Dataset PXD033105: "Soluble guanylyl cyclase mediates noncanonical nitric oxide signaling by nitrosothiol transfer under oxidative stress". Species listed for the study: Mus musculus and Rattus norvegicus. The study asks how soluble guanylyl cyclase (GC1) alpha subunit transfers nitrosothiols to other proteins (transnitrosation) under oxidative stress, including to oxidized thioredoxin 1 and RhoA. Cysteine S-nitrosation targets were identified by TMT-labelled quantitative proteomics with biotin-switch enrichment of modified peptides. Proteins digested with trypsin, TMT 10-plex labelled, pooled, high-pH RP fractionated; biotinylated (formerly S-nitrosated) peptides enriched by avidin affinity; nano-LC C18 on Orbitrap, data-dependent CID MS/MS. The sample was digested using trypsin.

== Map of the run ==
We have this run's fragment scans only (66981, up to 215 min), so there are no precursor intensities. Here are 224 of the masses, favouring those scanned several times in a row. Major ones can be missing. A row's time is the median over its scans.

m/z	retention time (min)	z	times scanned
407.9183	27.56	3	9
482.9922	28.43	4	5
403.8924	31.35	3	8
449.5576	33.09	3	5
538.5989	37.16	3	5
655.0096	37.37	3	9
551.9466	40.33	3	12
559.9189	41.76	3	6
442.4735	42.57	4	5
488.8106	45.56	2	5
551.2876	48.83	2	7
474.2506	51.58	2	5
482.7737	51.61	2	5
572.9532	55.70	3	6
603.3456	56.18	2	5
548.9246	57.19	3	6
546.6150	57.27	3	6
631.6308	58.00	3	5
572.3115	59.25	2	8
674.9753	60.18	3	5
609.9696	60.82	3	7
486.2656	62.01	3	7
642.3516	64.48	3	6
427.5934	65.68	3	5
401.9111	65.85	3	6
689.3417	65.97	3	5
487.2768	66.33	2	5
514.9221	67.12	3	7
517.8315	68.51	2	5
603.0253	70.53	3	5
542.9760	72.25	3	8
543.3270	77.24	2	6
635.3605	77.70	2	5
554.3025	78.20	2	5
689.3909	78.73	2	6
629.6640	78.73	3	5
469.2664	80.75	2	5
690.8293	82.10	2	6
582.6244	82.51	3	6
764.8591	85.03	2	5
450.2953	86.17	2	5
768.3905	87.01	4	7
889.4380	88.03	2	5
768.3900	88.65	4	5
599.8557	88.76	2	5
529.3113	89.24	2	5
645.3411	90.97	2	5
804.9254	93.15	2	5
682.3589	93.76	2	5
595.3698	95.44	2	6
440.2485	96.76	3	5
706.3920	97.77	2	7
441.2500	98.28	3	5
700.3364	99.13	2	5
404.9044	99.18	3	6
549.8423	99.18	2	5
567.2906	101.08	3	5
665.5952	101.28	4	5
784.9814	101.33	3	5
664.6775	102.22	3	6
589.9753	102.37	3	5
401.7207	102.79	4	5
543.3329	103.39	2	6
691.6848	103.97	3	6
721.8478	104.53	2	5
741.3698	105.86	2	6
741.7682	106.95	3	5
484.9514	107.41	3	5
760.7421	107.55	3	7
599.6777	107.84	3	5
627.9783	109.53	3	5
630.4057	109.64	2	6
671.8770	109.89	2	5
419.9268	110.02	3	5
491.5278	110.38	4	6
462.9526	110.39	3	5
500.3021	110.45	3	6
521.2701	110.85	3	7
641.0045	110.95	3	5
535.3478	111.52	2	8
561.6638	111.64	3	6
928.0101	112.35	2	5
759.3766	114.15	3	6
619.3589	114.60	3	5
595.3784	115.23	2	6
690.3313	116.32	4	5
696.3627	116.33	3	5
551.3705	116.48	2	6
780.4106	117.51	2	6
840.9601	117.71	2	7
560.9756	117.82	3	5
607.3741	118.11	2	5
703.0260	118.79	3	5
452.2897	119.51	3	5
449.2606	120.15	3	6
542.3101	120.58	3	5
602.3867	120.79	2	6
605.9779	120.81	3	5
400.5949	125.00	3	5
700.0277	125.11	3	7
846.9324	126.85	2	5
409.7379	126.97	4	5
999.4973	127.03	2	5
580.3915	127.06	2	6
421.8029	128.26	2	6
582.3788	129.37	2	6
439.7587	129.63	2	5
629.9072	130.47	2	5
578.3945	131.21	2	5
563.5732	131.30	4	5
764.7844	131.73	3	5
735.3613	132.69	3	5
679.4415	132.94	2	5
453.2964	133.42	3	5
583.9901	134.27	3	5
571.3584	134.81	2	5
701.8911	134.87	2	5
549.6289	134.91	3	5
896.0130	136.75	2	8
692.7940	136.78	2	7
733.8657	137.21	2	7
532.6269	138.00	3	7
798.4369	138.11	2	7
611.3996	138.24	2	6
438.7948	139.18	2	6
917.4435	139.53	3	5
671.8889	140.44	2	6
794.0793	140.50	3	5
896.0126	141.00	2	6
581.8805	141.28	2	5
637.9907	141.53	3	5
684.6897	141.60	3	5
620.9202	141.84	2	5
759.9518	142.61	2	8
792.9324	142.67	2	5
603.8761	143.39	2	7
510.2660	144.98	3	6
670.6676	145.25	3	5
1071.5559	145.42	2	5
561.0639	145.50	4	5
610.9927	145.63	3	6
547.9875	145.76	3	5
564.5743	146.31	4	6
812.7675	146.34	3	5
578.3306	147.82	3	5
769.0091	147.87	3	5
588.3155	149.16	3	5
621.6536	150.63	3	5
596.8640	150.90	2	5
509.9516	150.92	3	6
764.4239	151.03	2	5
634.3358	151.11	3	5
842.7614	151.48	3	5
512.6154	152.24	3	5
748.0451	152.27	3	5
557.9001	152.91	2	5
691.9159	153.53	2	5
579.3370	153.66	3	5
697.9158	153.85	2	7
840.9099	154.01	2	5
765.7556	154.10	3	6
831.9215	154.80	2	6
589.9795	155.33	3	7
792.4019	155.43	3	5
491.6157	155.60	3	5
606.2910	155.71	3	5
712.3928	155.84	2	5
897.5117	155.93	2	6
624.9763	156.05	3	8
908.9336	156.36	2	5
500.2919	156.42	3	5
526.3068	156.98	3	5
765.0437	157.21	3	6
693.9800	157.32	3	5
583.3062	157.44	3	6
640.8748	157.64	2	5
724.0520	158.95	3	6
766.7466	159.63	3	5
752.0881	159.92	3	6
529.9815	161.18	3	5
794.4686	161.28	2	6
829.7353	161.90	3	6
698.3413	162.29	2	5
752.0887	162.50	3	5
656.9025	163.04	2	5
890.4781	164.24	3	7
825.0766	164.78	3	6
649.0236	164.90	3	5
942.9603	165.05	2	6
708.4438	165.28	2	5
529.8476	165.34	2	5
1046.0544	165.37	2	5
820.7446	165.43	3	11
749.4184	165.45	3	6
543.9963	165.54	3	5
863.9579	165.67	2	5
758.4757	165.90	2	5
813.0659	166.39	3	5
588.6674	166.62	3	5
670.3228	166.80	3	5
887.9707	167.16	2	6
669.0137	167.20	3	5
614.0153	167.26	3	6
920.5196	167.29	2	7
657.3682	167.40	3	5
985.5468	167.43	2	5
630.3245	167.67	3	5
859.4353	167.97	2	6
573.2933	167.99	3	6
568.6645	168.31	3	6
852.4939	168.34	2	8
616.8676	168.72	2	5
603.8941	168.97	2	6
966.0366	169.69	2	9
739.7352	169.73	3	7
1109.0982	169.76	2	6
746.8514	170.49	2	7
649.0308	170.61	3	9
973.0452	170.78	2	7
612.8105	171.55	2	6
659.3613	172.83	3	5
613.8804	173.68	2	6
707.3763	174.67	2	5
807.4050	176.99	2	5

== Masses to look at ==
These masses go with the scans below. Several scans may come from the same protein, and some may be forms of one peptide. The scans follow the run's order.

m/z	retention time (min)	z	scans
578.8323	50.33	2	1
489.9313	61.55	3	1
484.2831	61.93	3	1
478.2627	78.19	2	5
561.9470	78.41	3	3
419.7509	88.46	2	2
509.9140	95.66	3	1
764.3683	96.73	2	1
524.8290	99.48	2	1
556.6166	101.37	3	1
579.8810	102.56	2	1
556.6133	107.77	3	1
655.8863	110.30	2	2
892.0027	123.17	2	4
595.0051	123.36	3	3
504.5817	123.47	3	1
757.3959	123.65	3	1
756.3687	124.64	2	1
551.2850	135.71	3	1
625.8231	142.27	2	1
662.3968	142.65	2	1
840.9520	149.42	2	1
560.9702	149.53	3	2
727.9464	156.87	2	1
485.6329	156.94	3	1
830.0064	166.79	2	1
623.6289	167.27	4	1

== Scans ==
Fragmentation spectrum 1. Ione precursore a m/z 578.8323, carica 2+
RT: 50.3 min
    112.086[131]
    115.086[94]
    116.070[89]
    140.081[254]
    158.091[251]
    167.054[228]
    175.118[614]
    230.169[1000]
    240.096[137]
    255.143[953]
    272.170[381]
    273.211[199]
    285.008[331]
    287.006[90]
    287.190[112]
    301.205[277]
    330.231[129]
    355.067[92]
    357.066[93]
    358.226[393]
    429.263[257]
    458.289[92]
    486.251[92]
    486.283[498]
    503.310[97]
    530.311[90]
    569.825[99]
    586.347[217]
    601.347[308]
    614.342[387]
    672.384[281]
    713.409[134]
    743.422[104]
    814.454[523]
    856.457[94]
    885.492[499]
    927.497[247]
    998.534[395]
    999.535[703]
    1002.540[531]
Ranking:
  (+229.16)-GAQQVTAPR, 0.99
Fragment assignments:
Imm-R-NH3 112.086
y1-NH3 158.091
y1 175.118
cleaved tag 230.169
y2-NH3 255.143
y2 272.170
b1 287.190
a2 330.231
b2 358.226
a3 458.289
b3 486.283
p-H2O++ 569.825
a4 586.347
b4 614.342
b5 713.409
b6 814.454
b7 885.492

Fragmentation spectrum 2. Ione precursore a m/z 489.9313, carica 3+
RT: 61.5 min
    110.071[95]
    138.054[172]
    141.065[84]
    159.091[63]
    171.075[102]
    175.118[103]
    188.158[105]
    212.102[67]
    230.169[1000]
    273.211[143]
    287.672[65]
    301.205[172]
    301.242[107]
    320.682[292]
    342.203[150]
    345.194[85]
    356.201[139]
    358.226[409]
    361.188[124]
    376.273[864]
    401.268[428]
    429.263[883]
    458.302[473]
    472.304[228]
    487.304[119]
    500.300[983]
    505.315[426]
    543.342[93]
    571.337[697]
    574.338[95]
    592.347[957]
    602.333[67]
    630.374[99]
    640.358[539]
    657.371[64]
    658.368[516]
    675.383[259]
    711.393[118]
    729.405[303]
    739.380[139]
Ranking:
  (+229.16)-AGAAASAM(+15.99)SEK(+229.16), 0.99
Fragment assignments:
cleaved tag 230.169
a1 273.211
y3-H2O++ 287.672
b1 301.205
b2 358.226
y4-H2O++ 361.188
y1 376.273
a3 401.268
b3 429.263
a4 472.304
y2-H2O 487.304
b4 500.300
y2 505.315
a5 543.342
b5 571.337
y3-H2O 574.338
y3 592.347
a6 630.374
b6-H2O 640.358
b6 658.368
y4-CH4SO 675.383
b7-H2O 711.393
b7 729.405
y4 739.380

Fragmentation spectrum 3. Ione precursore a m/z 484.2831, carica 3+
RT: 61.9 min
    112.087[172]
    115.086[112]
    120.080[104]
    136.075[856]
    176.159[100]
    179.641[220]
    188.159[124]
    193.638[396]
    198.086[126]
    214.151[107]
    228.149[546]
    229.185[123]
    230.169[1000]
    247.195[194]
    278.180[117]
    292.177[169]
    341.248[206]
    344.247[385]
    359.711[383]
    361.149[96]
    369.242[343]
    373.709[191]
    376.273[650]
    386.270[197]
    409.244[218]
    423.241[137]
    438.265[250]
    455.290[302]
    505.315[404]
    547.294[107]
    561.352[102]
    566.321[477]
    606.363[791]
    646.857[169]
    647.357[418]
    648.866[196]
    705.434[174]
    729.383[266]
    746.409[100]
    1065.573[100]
Ranking:
  (+229.16)-RQMSLTEK(+229.16), 0.90
Fragment assignments:
Imm-R-NH3 112.087
b1++ 193.638
cleaved tag 230.169
y1 376.273
b1 386.270
b5++ 423.241
y2 505.315
y3 606.363
y7 1065.573

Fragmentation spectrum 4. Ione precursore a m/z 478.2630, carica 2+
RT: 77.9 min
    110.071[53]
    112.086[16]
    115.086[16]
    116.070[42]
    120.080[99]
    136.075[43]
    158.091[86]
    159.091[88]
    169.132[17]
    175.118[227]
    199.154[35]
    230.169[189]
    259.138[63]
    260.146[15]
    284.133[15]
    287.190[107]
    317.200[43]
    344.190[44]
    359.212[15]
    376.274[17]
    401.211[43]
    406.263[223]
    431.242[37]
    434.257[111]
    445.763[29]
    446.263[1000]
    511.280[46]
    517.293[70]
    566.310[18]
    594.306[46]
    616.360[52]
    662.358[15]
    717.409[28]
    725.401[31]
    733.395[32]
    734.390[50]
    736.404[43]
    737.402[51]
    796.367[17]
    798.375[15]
Ranking: no reliable match

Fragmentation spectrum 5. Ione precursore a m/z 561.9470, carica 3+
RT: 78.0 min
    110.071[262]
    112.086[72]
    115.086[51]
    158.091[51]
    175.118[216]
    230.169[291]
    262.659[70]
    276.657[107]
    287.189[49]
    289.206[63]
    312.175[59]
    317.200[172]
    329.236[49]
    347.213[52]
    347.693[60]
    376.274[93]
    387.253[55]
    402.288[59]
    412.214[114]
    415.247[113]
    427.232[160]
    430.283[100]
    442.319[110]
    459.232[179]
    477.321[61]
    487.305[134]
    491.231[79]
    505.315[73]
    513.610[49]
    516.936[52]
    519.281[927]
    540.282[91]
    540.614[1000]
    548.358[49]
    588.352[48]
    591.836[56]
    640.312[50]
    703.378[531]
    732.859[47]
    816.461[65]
Ranking:
  (+229.16)-SLGTDLM(+15.99)NEM(+15.99)RR, 0.99
Fragment assignments:
Imm-R-NH3 112.086
y1-NH3 158.091
y1 175.118
cleaved tag 230.169
a1 289.206
b1 317.200
a2 402.288
b2 430.283
y7-CH4SO++ 459.232
b3 487.305
y7++ 491.231
p-CH4SO+++ 540.614
b4 588.352
b5 703.378
b6 816.461

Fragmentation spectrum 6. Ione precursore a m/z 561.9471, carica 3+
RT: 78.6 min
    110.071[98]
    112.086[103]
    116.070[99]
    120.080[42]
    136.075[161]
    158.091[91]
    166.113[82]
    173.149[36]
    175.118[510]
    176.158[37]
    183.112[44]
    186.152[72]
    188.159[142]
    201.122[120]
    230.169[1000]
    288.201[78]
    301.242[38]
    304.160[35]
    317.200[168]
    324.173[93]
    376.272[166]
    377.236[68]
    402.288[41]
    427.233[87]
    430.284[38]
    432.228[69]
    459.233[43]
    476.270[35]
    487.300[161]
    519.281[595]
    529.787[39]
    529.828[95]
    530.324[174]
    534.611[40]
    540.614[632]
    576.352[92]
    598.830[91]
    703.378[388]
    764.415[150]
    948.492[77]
The same precursor as scan 5. The peaks in common include scan 5's b1, b2, b3, b5 and y1.
Ranking:
  (+229.16)-SLGTDLM(+15.99)NEM(+15.99)RR, 0.99
Fragment assignments:
Imm-R-NH3 112.086
y1-NH3 158.091
y2++ 166.113
y1 175.118
cleaved tag 230.169
b1 317.200
a2 402.288
b2 430.284
b3 487.300
p-CH4SO+++ 540.614
b5 703.378

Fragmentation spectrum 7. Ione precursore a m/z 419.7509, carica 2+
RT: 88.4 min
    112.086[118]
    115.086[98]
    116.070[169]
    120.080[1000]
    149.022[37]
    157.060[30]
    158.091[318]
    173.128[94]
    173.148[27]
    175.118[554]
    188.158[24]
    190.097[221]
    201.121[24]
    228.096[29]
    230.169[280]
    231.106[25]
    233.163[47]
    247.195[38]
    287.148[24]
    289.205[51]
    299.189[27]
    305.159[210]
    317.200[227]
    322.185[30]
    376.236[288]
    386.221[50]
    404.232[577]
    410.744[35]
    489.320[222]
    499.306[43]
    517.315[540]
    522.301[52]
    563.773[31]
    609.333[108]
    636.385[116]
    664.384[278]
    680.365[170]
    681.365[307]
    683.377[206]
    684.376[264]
Ranking: no confident match

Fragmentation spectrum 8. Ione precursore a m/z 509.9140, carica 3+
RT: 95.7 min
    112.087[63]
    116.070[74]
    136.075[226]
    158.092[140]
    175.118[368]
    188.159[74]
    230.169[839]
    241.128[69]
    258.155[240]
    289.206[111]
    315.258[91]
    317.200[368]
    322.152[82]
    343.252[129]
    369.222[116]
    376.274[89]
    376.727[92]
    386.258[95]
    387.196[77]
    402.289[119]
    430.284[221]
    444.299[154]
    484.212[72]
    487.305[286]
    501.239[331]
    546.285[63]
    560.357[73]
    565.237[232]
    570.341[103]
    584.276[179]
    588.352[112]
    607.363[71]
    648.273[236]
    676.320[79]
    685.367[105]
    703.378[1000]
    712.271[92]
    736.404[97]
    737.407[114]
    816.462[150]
Compared with scan 5, this peptide measures about 156.10 Da lighter. The peaks in common include scan 5's b1, b2, b3, b4, b5, b6 and y1.
Ranking:
  (+229.16)-SLGTDLM(+15.99)NEM(+15.99)R, 0.99
Fragment assignments:
Imm-R-NH3 112.087
y1-NH3 158.092
y1 175.118
cleaved tag 230.169
y2-CH4SO 258.155
a1 289.206
b1 317.200
y2 322.152
y3-CH4SO 387.196
a2 402.289
b2 430.284
b3 487.305
y4-CH4SO 501.239
a4 560.357
y4 565.237
b4-H2O 570.341
b4 588.352
y5-CH4SO 648.273
b5-H2O 685.367
b5 703.378
y5 712.271
b6 816.462

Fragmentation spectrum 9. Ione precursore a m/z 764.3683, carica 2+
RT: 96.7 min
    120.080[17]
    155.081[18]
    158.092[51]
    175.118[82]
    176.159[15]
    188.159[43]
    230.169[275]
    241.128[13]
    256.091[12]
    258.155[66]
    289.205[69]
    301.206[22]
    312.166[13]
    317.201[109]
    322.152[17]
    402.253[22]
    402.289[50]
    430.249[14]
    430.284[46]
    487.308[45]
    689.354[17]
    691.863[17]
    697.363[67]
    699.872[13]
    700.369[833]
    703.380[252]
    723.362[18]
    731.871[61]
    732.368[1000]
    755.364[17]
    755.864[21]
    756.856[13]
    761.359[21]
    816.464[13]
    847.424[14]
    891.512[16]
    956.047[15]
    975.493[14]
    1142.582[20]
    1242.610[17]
The same neutral mass as scan 8, in a different charge state. Recurring here: scan 8's b1, b2, b3, b5, b6, y1 and y2.
Ranking:
  (+229.16)-SLGTDLM(+15.99)NEM(+15.99)R, 0.99
Fragment assignments:
y1-NH3 158.092
y1 175.118
cleaved tag 230.169
y2-CH4SO 258.155
a1 289.205
b1 317.201
y2 322.152
a2 402.289
b2 430.284
b3 487.308
b5 703.380
p-CH4SO++ 732.368
p-H2O++ 755.364
p-H2O++ isotope 755.864
y6-CH4SO 761.359
b6 816.464
b9-CH4SO 1142.582

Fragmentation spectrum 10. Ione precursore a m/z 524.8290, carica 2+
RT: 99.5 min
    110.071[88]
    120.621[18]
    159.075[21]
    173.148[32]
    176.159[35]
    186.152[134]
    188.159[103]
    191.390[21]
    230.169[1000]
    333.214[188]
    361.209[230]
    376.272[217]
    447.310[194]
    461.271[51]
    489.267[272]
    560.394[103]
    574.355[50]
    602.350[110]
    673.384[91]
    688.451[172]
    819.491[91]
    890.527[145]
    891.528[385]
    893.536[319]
Ranking: no confident match

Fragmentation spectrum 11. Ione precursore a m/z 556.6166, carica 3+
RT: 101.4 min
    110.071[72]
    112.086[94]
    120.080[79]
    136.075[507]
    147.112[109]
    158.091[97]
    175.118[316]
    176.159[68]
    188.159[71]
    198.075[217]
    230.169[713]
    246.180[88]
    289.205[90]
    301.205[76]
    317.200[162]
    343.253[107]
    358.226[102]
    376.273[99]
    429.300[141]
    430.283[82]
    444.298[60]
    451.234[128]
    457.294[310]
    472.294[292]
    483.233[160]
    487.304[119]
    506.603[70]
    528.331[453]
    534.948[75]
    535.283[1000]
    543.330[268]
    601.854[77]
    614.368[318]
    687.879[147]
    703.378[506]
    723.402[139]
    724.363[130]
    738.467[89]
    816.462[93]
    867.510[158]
Relative to scan 5, the neutral mass is about 15.99 Da lighter. Shared peaks include scan 5's b1, b2, b3, b5, b6 and y1. Shifted by that mass, divided by the ion's charge: scan 5's y7++ to 483.233.
Ranking:
  (+229.16)-SLGTDLM(+15.99)NEMRR, 0.65
  (+229.16)-SLGTDLMNEM(+15.99)RR, 0.30
The fragments leave the site open.
Fragment assignments, taking the likeliest candidate:
Imm-R-NH3 112.086
y1-NH3 158.091
y1 175.118
cleaved tag 230.169
a1 289.205
b1 317.200
b2 430.283
y7-CH4SO++ 451.234
y7++ 483.233
b3 487.304
p-CH4SO+++ 535.283
b5 703.378
b6 816.462

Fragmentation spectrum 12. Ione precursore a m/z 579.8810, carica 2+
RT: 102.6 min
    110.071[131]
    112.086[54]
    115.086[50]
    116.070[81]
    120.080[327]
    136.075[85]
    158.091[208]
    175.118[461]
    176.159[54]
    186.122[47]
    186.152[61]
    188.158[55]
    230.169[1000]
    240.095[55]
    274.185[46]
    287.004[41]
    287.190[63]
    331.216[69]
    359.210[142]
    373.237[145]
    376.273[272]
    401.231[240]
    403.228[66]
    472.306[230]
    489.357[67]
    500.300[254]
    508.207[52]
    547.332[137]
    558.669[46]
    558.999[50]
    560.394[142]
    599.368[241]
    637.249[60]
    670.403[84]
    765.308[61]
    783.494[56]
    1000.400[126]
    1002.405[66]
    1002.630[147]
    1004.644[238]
Ranking:
  (+229.16)-GNVVAIK(+229.16), 0.99
Fragment assignments:
cleaved tag 230.169
b1 287.190
a2 373.237
y1 376.273
b2 401.231
a3 472.306
y2 489.357
b3 500.300
y3 560.394
b4 599.368
b5 670.403
b6 783.494

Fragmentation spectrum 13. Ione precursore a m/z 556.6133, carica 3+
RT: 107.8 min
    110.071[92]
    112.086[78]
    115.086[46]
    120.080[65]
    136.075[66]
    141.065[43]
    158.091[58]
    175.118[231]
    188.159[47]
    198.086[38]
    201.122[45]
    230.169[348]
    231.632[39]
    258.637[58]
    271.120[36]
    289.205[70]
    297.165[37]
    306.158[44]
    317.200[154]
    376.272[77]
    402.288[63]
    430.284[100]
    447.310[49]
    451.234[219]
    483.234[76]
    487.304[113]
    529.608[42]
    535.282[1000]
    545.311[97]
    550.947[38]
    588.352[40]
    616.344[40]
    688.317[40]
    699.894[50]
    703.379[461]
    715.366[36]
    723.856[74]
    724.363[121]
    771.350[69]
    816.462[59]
Against scan 5, the neutral mass is about 16.00 Da lighter. Recurring here: scan 5's b1, b2, b3, b4, b5, b6 and y1. Shifted by that mass, divided by the ion's charge: that scan's y7++ to 483.234.
Ranking:
  (+229.16)-SLGTDLM(+15.99)NEMRR, 0.98
Fragment assignments:
Imm-R-NH3 112.086
y1-NH3 158.091
y1 175.118
cleaved tag 230.169
y3++ 231.632
a1 289.205
b1 317.200
a2 402.288
b2 430.284
y7-CH4SO++ 451.234
y7++ 483.234
b3 487.304
p-CH4SO+++ 535.282
b4 588.352
y5-NH3 688.317
b5 703.379
b6 816.462

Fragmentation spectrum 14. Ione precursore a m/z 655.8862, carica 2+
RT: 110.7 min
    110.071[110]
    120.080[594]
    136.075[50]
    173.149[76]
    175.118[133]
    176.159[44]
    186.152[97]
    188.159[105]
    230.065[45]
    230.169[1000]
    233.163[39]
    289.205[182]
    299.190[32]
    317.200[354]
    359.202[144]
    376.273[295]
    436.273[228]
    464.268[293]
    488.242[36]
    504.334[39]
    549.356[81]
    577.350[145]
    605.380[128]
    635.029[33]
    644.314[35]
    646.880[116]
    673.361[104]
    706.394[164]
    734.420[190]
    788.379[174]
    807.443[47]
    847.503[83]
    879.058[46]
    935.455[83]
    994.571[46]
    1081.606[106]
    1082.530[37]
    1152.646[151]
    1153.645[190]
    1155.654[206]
Ranking:
  (+229.16)-SFIETQK(+229.16), 0.99
Fragment assignments:
Imm-F 120.080
cleaved tag 230.169
a1 289.205
b1 317.200
y4-NH3++ 359.202
y1 376.273
a2 436.273
b2 464.268
y2 504.334
a3 549.356
b3 577.350
y3 605.380
p-H2O++ 646.880
b4 706.394
y4 734.420
b5 807.443
y5 847.503
y6 994.571

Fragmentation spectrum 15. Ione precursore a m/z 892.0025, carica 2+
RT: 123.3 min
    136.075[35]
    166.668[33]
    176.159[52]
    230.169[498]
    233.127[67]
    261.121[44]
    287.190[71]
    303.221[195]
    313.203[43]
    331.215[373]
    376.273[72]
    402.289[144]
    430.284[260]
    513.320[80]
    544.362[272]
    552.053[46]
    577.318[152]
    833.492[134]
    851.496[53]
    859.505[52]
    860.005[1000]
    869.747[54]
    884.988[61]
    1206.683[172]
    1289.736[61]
Ranking:
  (+229.16)-TVM(+15.99)PYISTTPAK(+229.16), 0.99
Fragment assignments:
Imm-Y 136.075
cleaved tag 230.169
internal PY-CO 233.127
internal PY 261.121
a1 303.221
b1 331.215
y1 376.273
a2 402.289
b2 430.284
b3-CH4SO 513.320
y3 544.362
b3 577.318
y6 833.492
p-CH4SO++ 860.005
y9 1206.683

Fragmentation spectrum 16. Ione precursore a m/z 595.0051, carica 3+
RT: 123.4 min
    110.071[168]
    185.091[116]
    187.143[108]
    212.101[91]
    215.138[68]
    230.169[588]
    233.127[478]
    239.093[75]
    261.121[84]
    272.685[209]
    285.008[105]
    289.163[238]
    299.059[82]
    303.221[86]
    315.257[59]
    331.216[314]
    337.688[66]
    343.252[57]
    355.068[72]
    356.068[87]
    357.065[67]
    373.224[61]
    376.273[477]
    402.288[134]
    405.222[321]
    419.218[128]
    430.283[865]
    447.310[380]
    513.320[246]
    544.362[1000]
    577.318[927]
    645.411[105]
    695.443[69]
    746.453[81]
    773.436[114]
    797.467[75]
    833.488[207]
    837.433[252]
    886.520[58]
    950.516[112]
The same neutral mass as scan 15, at another charge and at about the same time. Recurring here: scan 15's b1, b2, b3, y1, y3 and y6.
Ranking:
  (+229.16)-TVM(+15.99)PYISTTPAK(+229.16), 0.99
Fragment assignments:
cleaved tag 230.169
internal PY-CO 233.127
internal PY 261.121
y3++ 272.685
a1 303.221
b1 331.216
y1 376.273
a2 402.288
b2 430.283
y2 447.310
b3-CH4SO 513.320
y3 544.362
b3 577.318
y4 645.411
y5 746.453
b5-CH4SO 773.436
y6 833.488
b5 837.433
b6-CH4SO 886.520
b6 950.516

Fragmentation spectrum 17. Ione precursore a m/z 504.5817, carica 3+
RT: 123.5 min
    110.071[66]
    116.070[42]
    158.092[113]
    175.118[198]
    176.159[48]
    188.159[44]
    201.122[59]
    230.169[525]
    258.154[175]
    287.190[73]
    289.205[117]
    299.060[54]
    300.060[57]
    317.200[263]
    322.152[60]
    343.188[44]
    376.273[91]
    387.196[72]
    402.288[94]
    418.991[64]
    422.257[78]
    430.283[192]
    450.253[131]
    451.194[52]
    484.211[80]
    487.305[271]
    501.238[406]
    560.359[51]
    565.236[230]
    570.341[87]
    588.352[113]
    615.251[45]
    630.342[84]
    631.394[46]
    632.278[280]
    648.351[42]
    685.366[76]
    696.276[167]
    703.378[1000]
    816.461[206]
Compared with scan 8, the neutral mass is about 16.00 Da lighter. Recurring here: scan 8's b2, b3, b4, b5, b6, y1, y2 and y4. Shifted by that mass: scan 8's y5 to 696.276.
Ranking:
  (+229.16)-SLGTDLMNEM(+15.99)R, 0.99
Fragment assignments:
y1-NH3 158.092
y1 175.118
cleaved tag 230.169
y2-CH4SO 258.154
a1 289.205
b1 317.200
y2 322.152
y3-CH4SO 387.196
a2 402.288
b2 430.283
y3 451.194
b3 487.305
y4-CH4SO 501.238
a4 560.359
y4 565.236
b4-H2O 570.341
b4 588.352
y5-CH4SO 632.278
b5-H2O 685.366
y5 696.276
b5 703.378
b6 816.461

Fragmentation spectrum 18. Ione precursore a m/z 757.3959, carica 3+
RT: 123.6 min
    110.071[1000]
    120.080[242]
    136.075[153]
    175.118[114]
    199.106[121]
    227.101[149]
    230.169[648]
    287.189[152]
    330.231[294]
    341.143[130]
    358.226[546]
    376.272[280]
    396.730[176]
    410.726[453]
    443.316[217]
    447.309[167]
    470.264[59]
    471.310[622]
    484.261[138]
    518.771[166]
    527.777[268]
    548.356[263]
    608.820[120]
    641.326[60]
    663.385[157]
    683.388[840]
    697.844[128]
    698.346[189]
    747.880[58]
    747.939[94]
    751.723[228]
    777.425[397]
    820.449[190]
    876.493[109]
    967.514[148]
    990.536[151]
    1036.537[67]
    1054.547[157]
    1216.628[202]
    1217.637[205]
Ranking:
  (+229.16)-GALPDHFSPENVNDTAK(+229.16), 0.99
Fragment assignments:
Imm-H 110.071
Imm-F 120.080
internal PE-CO 199.106
internal PE 227.101
cleaved tag 230.169
b1 287.189
a2 330.231
internal PEN 341.143
b2 358.226
y1 376.272
b6++ 410.726
a3 443.316
y2 447.309
b3 471.310
b7++ 484.261
b8-H2O++ 518.771
b8++ 527.777
y3 548.356
y9++ 608.820
y4 663.385
b5 683.388
b11++ 697.844
b11++ isotope 698.346
p-NH3+++ 751.723
y5 777.425
b6 820.449
y6 876.493
b7 967.514
y7 990.536
b8-H2O 1036.537
b8 1054.547
y9 1216.628
y9 isotope 1217.637

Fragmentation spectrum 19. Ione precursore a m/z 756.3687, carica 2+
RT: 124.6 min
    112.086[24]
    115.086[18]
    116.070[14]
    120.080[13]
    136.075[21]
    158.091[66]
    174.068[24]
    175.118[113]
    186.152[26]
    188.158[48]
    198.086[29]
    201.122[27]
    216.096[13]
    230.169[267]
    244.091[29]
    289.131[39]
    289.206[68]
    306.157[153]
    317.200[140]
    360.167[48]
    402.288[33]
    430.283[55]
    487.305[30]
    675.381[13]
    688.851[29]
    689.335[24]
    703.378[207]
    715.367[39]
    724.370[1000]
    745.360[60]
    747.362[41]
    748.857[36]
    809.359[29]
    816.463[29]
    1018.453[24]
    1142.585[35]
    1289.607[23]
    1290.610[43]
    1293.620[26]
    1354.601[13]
Same neutral mass as scan 17, at another charge. A modification may sit on another residue here, which would move the fragments between the two sites. Recurring here: scan 17's b1, b2, b3, b5, b6 and y1.
Ranking:
  (+229.16)-SLGTDLM(+15.99)NEMR, 0.99
Fragment assignments:
Imm-R-NH3 112.086
y1-NH3 158.091
y1 175.118
cleaved tag 230.169
y2-NH3 289.131
a1 289.206
y2 306.157
b1 317.200
a2 402.288
b2 430.283
b3 487.305
a5 675.381
b5 703.378
p-CH4SO++ 724.370
y6-CH4SO 745.360
p-H2O++ 747.362
y6 809.359
b6 816.463
y9-CH4SO 1018.453
b9-CH4SO 1142.585

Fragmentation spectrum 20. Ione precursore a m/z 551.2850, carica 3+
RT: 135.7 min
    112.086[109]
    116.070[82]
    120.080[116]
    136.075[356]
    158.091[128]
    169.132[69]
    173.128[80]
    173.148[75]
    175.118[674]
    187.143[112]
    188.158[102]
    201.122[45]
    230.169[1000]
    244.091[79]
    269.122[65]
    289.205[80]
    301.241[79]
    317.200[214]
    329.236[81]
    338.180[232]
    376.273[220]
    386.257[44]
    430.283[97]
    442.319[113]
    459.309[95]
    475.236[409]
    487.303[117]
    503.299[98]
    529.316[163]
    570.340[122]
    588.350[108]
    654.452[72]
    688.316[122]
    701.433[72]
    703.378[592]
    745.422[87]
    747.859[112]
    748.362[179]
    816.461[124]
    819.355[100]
Compared with scan 13, this peptide measures about 15.98 Da lighter. Shared peaks include scan 13's b1, b2, b3, b4, b5, b6 and y1. Shifted by that mass, divided by the ion's charge: scan 13's y7++ to 475.236.
Ranking:
  (+229.16)-SLGTDLMNEMRR, 0.99
Fragment assignments:
Imm-R-NH3 112.086
y1-NH3 158.091
y1 175.118
cleaved tag 230.169
internal NE 244.091
a1 289.205
b1 317.200
b2 430.283
a3 459.309
y7++ 475.236
b3 487.303
b4-H2O 570.340
b4 588.350
y5-NH3 688.316
b5 703.378
b6 816.461
y6-NH3 819.355

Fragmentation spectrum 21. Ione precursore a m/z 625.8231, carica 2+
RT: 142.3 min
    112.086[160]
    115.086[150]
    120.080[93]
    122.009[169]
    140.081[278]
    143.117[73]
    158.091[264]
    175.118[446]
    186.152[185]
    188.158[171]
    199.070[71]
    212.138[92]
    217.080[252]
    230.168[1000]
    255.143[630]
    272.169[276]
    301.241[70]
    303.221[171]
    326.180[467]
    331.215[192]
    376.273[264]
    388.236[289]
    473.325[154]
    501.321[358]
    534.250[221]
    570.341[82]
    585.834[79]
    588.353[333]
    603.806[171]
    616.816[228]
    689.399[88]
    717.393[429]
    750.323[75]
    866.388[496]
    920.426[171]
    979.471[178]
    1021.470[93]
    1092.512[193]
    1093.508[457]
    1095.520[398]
Ranking:
  (+229.16)-TGISEC(+45.99)LPR, 0.99
Fragment assignments:
Imm-R-NH3 112.086
y1-NH3 158.091
y1 175.118
internal SE-H2O 199.070
internal SE 217.080
cleaved tag 230.168
y2-NH3 255.143
y2 272.169
a1 303.221
b1 331.215
b2 388.236
a3 473.325
b3 501.321
y4 534.250
b4-H2O 570.341
b4 588.353
p-H2O++ 616.816
a5 689.399
b5 717.393
y6 750.323
b6 866.388
y8 920.426
b7 979.471

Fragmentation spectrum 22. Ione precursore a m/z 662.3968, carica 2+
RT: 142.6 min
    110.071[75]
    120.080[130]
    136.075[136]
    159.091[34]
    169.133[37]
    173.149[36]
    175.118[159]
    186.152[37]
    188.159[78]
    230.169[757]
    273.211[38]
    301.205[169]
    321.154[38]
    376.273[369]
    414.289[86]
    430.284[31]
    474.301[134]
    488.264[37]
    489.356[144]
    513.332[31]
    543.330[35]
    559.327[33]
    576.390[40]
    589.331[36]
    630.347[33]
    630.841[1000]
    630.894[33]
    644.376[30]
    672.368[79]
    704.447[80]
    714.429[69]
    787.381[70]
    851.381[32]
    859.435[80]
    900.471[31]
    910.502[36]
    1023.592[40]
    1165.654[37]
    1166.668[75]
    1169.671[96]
Ranking:
  (+229.16)-AIEEYLK(+229.16), 0.99
Fragment assignments:
Imm-Y 136.075
cleaved tag 230.169
a1 273.211
b1 301.205
y1 376.273
b2 414.289
y2 489.356
b3 543.330
a4 644.376
b4 672.368
y5 910.502
y6 1023.592
Further peaks fit a co-eluting peptide: (+229.16)-TVEGQDM(+15.99)LYQSLK(+229.16), 3+, precursor 662.69. Ions: b2 430.284, b3 559.327, y3 576.390, y4 704.447, b6 859.435

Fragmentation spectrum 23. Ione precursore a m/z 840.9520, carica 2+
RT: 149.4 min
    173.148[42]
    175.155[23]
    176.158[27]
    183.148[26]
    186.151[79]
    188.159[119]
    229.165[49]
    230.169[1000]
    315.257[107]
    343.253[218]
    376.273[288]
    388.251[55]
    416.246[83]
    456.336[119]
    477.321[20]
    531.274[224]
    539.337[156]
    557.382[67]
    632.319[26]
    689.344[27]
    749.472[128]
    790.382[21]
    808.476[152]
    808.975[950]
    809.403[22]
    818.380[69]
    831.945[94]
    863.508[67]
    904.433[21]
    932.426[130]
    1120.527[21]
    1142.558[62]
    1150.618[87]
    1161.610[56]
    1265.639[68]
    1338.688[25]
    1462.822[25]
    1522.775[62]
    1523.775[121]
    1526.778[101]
Ranking:
  (+229.16)-WDTGENPIYK(+229.16), 0.99
Fragment assignments:
cleaved tag 230.169
y1 376.273
a1 388.251
b1 416.246
b2 531.274
y2 539.337
b3 632.319
b4 689.344
y4 749.472
a5 790.382
b5 818.380
p-H2O++ 831.945
y5 863.508
a6 904.433
b6 932.426
b8 1142.558
y8 1150.618
y9 1265.639

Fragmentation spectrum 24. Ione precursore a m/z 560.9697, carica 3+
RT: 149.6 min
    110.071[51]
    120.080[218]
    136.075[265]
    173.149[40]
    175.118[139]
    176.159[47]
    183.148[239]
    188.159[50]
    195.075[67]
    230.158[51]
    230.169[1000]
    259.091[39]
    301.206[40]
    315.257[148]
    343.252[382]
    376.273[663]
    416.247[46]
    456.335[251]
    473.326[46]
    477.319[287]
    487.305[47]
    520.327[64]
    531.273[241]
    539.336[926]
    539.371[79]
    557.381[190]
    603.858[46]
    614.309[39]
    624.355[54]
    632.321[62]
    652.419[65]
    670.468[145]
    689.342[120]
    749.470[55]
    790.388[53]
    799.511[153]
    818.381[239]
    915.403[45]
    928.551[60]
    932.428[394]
The same neutral mass as scan 23, at another charge and at about the same time. The peaks in common include that scan's b2, b3, b4, b5, b6, y1, y2 and y4.
Ranking:
  (+229.16)-WDTGENPIYK(+229.16), 0.99
Fragment assignments:
Imm-Y 136.075
cleaved tag 230.169
y1 376.273
b1 416.247
b2 531.273
y2 539.336
b3-H2O 614.309
b3 632.321
y3 652.419
b4 689.342
y4 749.470
a5 790.388
b5 818.381
b6-NH3 915.403
b6 932.428
Further peaks fit a co-eluting peptide: (+229.16)-LITLEEEM(+15.99)TK(+229.16), 3+, precursor 560.99. Ions: b2 456.335, y2 477.319, b3 557.381, y3 624.355, b4 670.468, b5 799.511, b6 928.551

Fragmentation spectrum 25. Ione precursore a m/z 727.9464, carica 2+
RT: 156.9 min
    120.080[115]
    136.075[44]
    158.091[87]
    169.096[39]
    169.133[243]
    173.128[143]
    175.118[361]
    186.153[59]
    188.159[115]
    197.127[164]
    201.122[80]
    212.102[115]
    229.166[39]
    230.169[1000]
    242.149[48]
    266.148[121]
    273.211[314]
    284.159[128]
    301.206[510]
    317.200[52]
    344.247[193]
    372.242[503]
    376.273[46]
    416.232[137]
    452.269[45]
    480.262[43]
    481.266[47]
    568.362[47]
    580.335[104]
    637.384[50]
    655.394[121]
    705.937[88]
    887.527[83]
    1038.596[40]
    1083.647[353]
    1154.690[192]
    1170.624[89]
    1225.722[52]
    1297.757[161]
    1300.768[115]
Ranking:
  (+229.16)-AAPVSLAGLATVR, 0.90
Fragment assignments:
y1-NH3 158.091
internal AP 169.096
internal PV-CO 169.133
internal SL-CO 173.128
y1 175.118
internal PV 197.127
internal SL 201.122
cleaved tag 230.169
internal LAG 242.149
internal PVS-H2O 266.148
a1 273.211
internal PVS 284.159
b1 301.206
a2 344.247
b2 372.242
b4 568.362
b5-H2O 637.384
b5 655.394
y9 887.527
y11 1083.647
y12 1154.690

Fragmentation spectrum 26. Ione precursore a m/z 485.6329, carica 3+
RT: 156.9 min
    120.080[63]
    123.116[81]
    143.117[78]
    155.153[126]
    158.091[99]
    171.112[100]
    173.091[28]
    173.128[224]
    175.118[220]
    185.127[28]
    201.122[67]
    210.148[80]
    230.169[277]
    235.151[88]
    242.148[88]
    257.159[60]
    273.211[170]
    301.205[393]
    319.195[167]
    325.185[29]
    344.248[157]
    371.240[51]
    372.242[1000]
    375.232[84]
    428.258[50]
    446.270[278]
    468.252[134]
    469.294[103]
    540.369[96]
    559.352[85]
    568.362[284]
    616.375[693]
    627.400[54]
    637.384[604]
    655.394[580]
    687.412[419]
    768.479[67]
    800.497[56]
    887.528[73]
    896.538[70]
The same neutral mass as scan 25, in a different charge state and at about the same time. The peaks in common include scan 25's b1, b2, b4, b5, y1 and y9.
Ranking:
  (+229.16)-AAPVSLAGLATVR, 0.99
Fragment assignments:
internal GL-CO 143.117
y1-NH3 158.091
internal GL 171.112
internal AT 173.091
internal SL-CO 173.128
y1 175.118
internal LA 185.127
internal SL 201.122
cleaved tag 230.169
internal LAG 242.148
y2-NH3 257.159
a1 273.211
b1 301.205
a2 344.248
b2 372.242
y3 375.232
y4-H2O 428.258
y4 446.270
b3 469.294
a4 540.369
y5 559.352
b4 568.362
y6 616.375
a5 627.400
b5-H2O 637.384
b5 655.394
y7 687.412
b6 768.479
y8 800.497
y9 887.528
b8 896.538

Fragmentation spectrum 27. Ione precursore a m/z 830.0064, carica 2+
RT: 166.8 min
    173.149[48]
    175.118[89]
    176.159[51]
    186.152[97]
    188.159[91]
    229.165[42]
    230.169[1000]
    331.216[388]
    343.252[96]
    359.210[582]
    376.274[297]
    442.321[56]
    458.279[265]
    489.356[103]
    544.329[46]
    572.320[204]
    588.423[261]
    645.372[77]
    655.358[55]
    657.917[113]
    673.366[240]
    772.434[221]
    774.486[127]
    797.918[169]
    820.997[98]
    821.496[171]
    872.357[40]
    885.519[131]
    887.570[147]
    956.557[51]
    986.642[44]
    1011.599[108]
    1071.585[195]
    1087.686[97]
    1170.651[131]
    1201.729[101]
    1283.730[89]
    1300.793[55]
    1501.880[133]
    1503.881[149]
Ranking:
  (+229.16)-EVNTVLADVIK(+229.16), 0.99
Fragment assignments:
cleaved tag 230.169
a1 331.216
b1 359.210
y1 376.274
b2 458.279
y2 489.356
a3 544.329
b3 572.320
y3 588.423
a4 645.372
b4-H2O 655.358
b4 673.366
b5 772.434
y5 774.486
p-H2O++ 820.997
p-NH3++ 821.496
b6 885.519
y6 887.570
b7 956.557
y7 986.642
b8 1071.585
y8 1087.686
b9 1170.651
y9 1201.729
b10 1283.730
y10 1300.793

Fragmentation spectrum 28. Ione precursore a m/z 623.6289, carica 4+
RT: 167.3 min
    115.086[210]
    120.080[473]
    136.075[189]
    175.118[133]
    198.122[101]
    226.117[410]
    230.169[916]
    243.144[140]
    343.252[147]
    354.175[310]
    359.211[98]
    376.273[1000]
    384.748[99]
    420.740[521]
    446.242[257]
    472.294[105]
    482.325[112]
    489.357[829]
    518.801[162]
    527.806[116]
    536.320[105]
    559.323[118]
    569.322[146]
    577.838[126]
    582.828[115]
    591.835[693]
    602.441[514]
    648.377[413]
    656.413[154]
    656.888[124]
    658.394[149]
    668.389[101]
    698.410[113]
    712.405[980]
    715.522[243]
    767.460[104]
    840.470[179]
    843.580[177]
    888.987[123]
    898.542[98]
Ranking:
  (+229.16)-LRPEDITQIQPQQLLLK(+229.16), 0.99
Fragment assignments:
internal QP-CO 198.122
internal QP 226.117
cleaved tag 230.169
b1 343.252
internal QPQ 354.175
y1 376.273
b5++ 420.740
b2-NH3 482.325
y2 489.357
b7-H2O++ 518.801
b7++ 527.806
b8-H2O++ 582.828
b8++ 591.835
y3 602.441
b9++ 648.377
b10++ 712.405
y4 715.522
b5 840.470
y5 843.580
b13++ 888.987

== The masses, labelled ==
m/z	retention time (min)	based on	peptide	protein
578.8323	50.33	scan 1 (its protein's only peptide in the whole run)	(+229.16)-GAQQVTAPR	Card6 (rests on one peptide)
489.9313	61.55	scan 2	(+229.16)-AGAAASAM(+15.99)SEK(+229.16)	Vps35l
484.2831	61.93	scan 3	(+229.16)-RQMSLTEK(+229.16)	Dab2ip
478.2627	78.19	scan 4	unlabelled	-
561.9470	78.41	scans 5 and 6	(+229.16)-SLGTDLM(+15.99)NEM(+15.99)RR	Itgb1
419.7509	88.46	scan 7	unlabelled	-
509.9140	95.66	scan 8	(+229.16)-SLGTDLM(+15.99)NEM(+15.99)R	Itgb1
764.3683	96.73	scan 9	(+229.16)-SLGTDLM(+15.99)NEM(+15.99)R	Itgb1
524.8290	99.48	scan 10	unlabelled	-
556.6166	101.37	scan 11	(+229.16)-SLGTDLM(+15.99)NEMRR (site uncertain)	Itgb1
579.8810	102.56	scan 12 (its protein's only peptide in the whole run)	(+229.16)-GNVVAIK(+229.16)	Npr2 (rests on one peptide)
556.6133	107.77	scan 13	(+229.16)-SLGTDLM(+15.99)NEMRR	Itgb1
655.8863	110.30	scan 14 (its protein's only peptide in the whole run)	(+229.16)-SFIETQK(+229.16)	Ppp1r37 (rests on one peptide)
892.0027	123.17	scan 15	(+229.16)-TVM(+15.99)PYISTTPAK(+229.16)	Itgb1
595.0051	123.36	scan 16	(+229.16)-TVM(+15.99)PYISTTPAK(+229.16)	Itgb1
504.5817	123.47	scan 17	(+229.16)-SLGTDLMNEM(+15.99)R	Itgb1
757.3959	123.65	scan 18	(+229.16)-GALPDHFSPENVNDTAK(+229.16)	Vps35l
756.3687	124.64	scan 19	(+229.16)-SLGTDLM(+15.99)NEMR	Itgb1
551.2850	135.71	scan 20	(+229.16)-SLGTDLMNEMRR	Itgb1
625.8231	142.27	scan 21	(+229.16)-TGISEC(+45.99)LPR	Vps35l
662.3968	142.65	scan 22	(+229.16)-AIEEYLK(+229.16)	Dab2ip
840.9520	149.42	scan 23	(+229.16)-WDTGENPIYK(+229.16)	Itgb1
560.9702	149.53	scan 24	(+229.16)-WDTGENPIYK(+229.16)	Itgb1
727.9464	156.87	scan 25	(+229.16)-AAPVSLAGLATVR	Dab2ip
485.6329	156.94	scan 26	(+229.16)-AAPVSLAGLATVR	Dab2ip
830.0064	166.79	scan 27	(+229.16)-EVNTVLADVIK(+229.16)	Vps35l
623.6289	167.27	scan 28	(+229.16)-LRPEDITQIQPQQLLLK(+229.16)	Itgb1

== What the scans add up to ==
- Scans 2, 18, 21 and 27: 4 peptides of VPS35 endosomal protein-sorting factor-like (Vps35l, Q5XI83, Rattus norvegicus). These scans cover residues 147-157, 258-274, 310-318 and 521-531 of its 936 residues.
- Scans 3, 22, 25 and 26: 3 peptides of Disabled homolog 2-interacting protein (Dab2ip, Q6P730, Rattus norvegicus). These scans cover residues 228-234, 596-608 and 699-706 of its 996 residues.
- Scans 5, 6, 8, 9, 11, 13, 15, 16, 17, 19, 20, 23, 24 and 28: 5 peptides of Integrin beta-1 (Itgb1, P49134, Rattus norvegicus). These scans cover residues 106-122, 164-175, 191-202 and 776-785 of its 799 residues.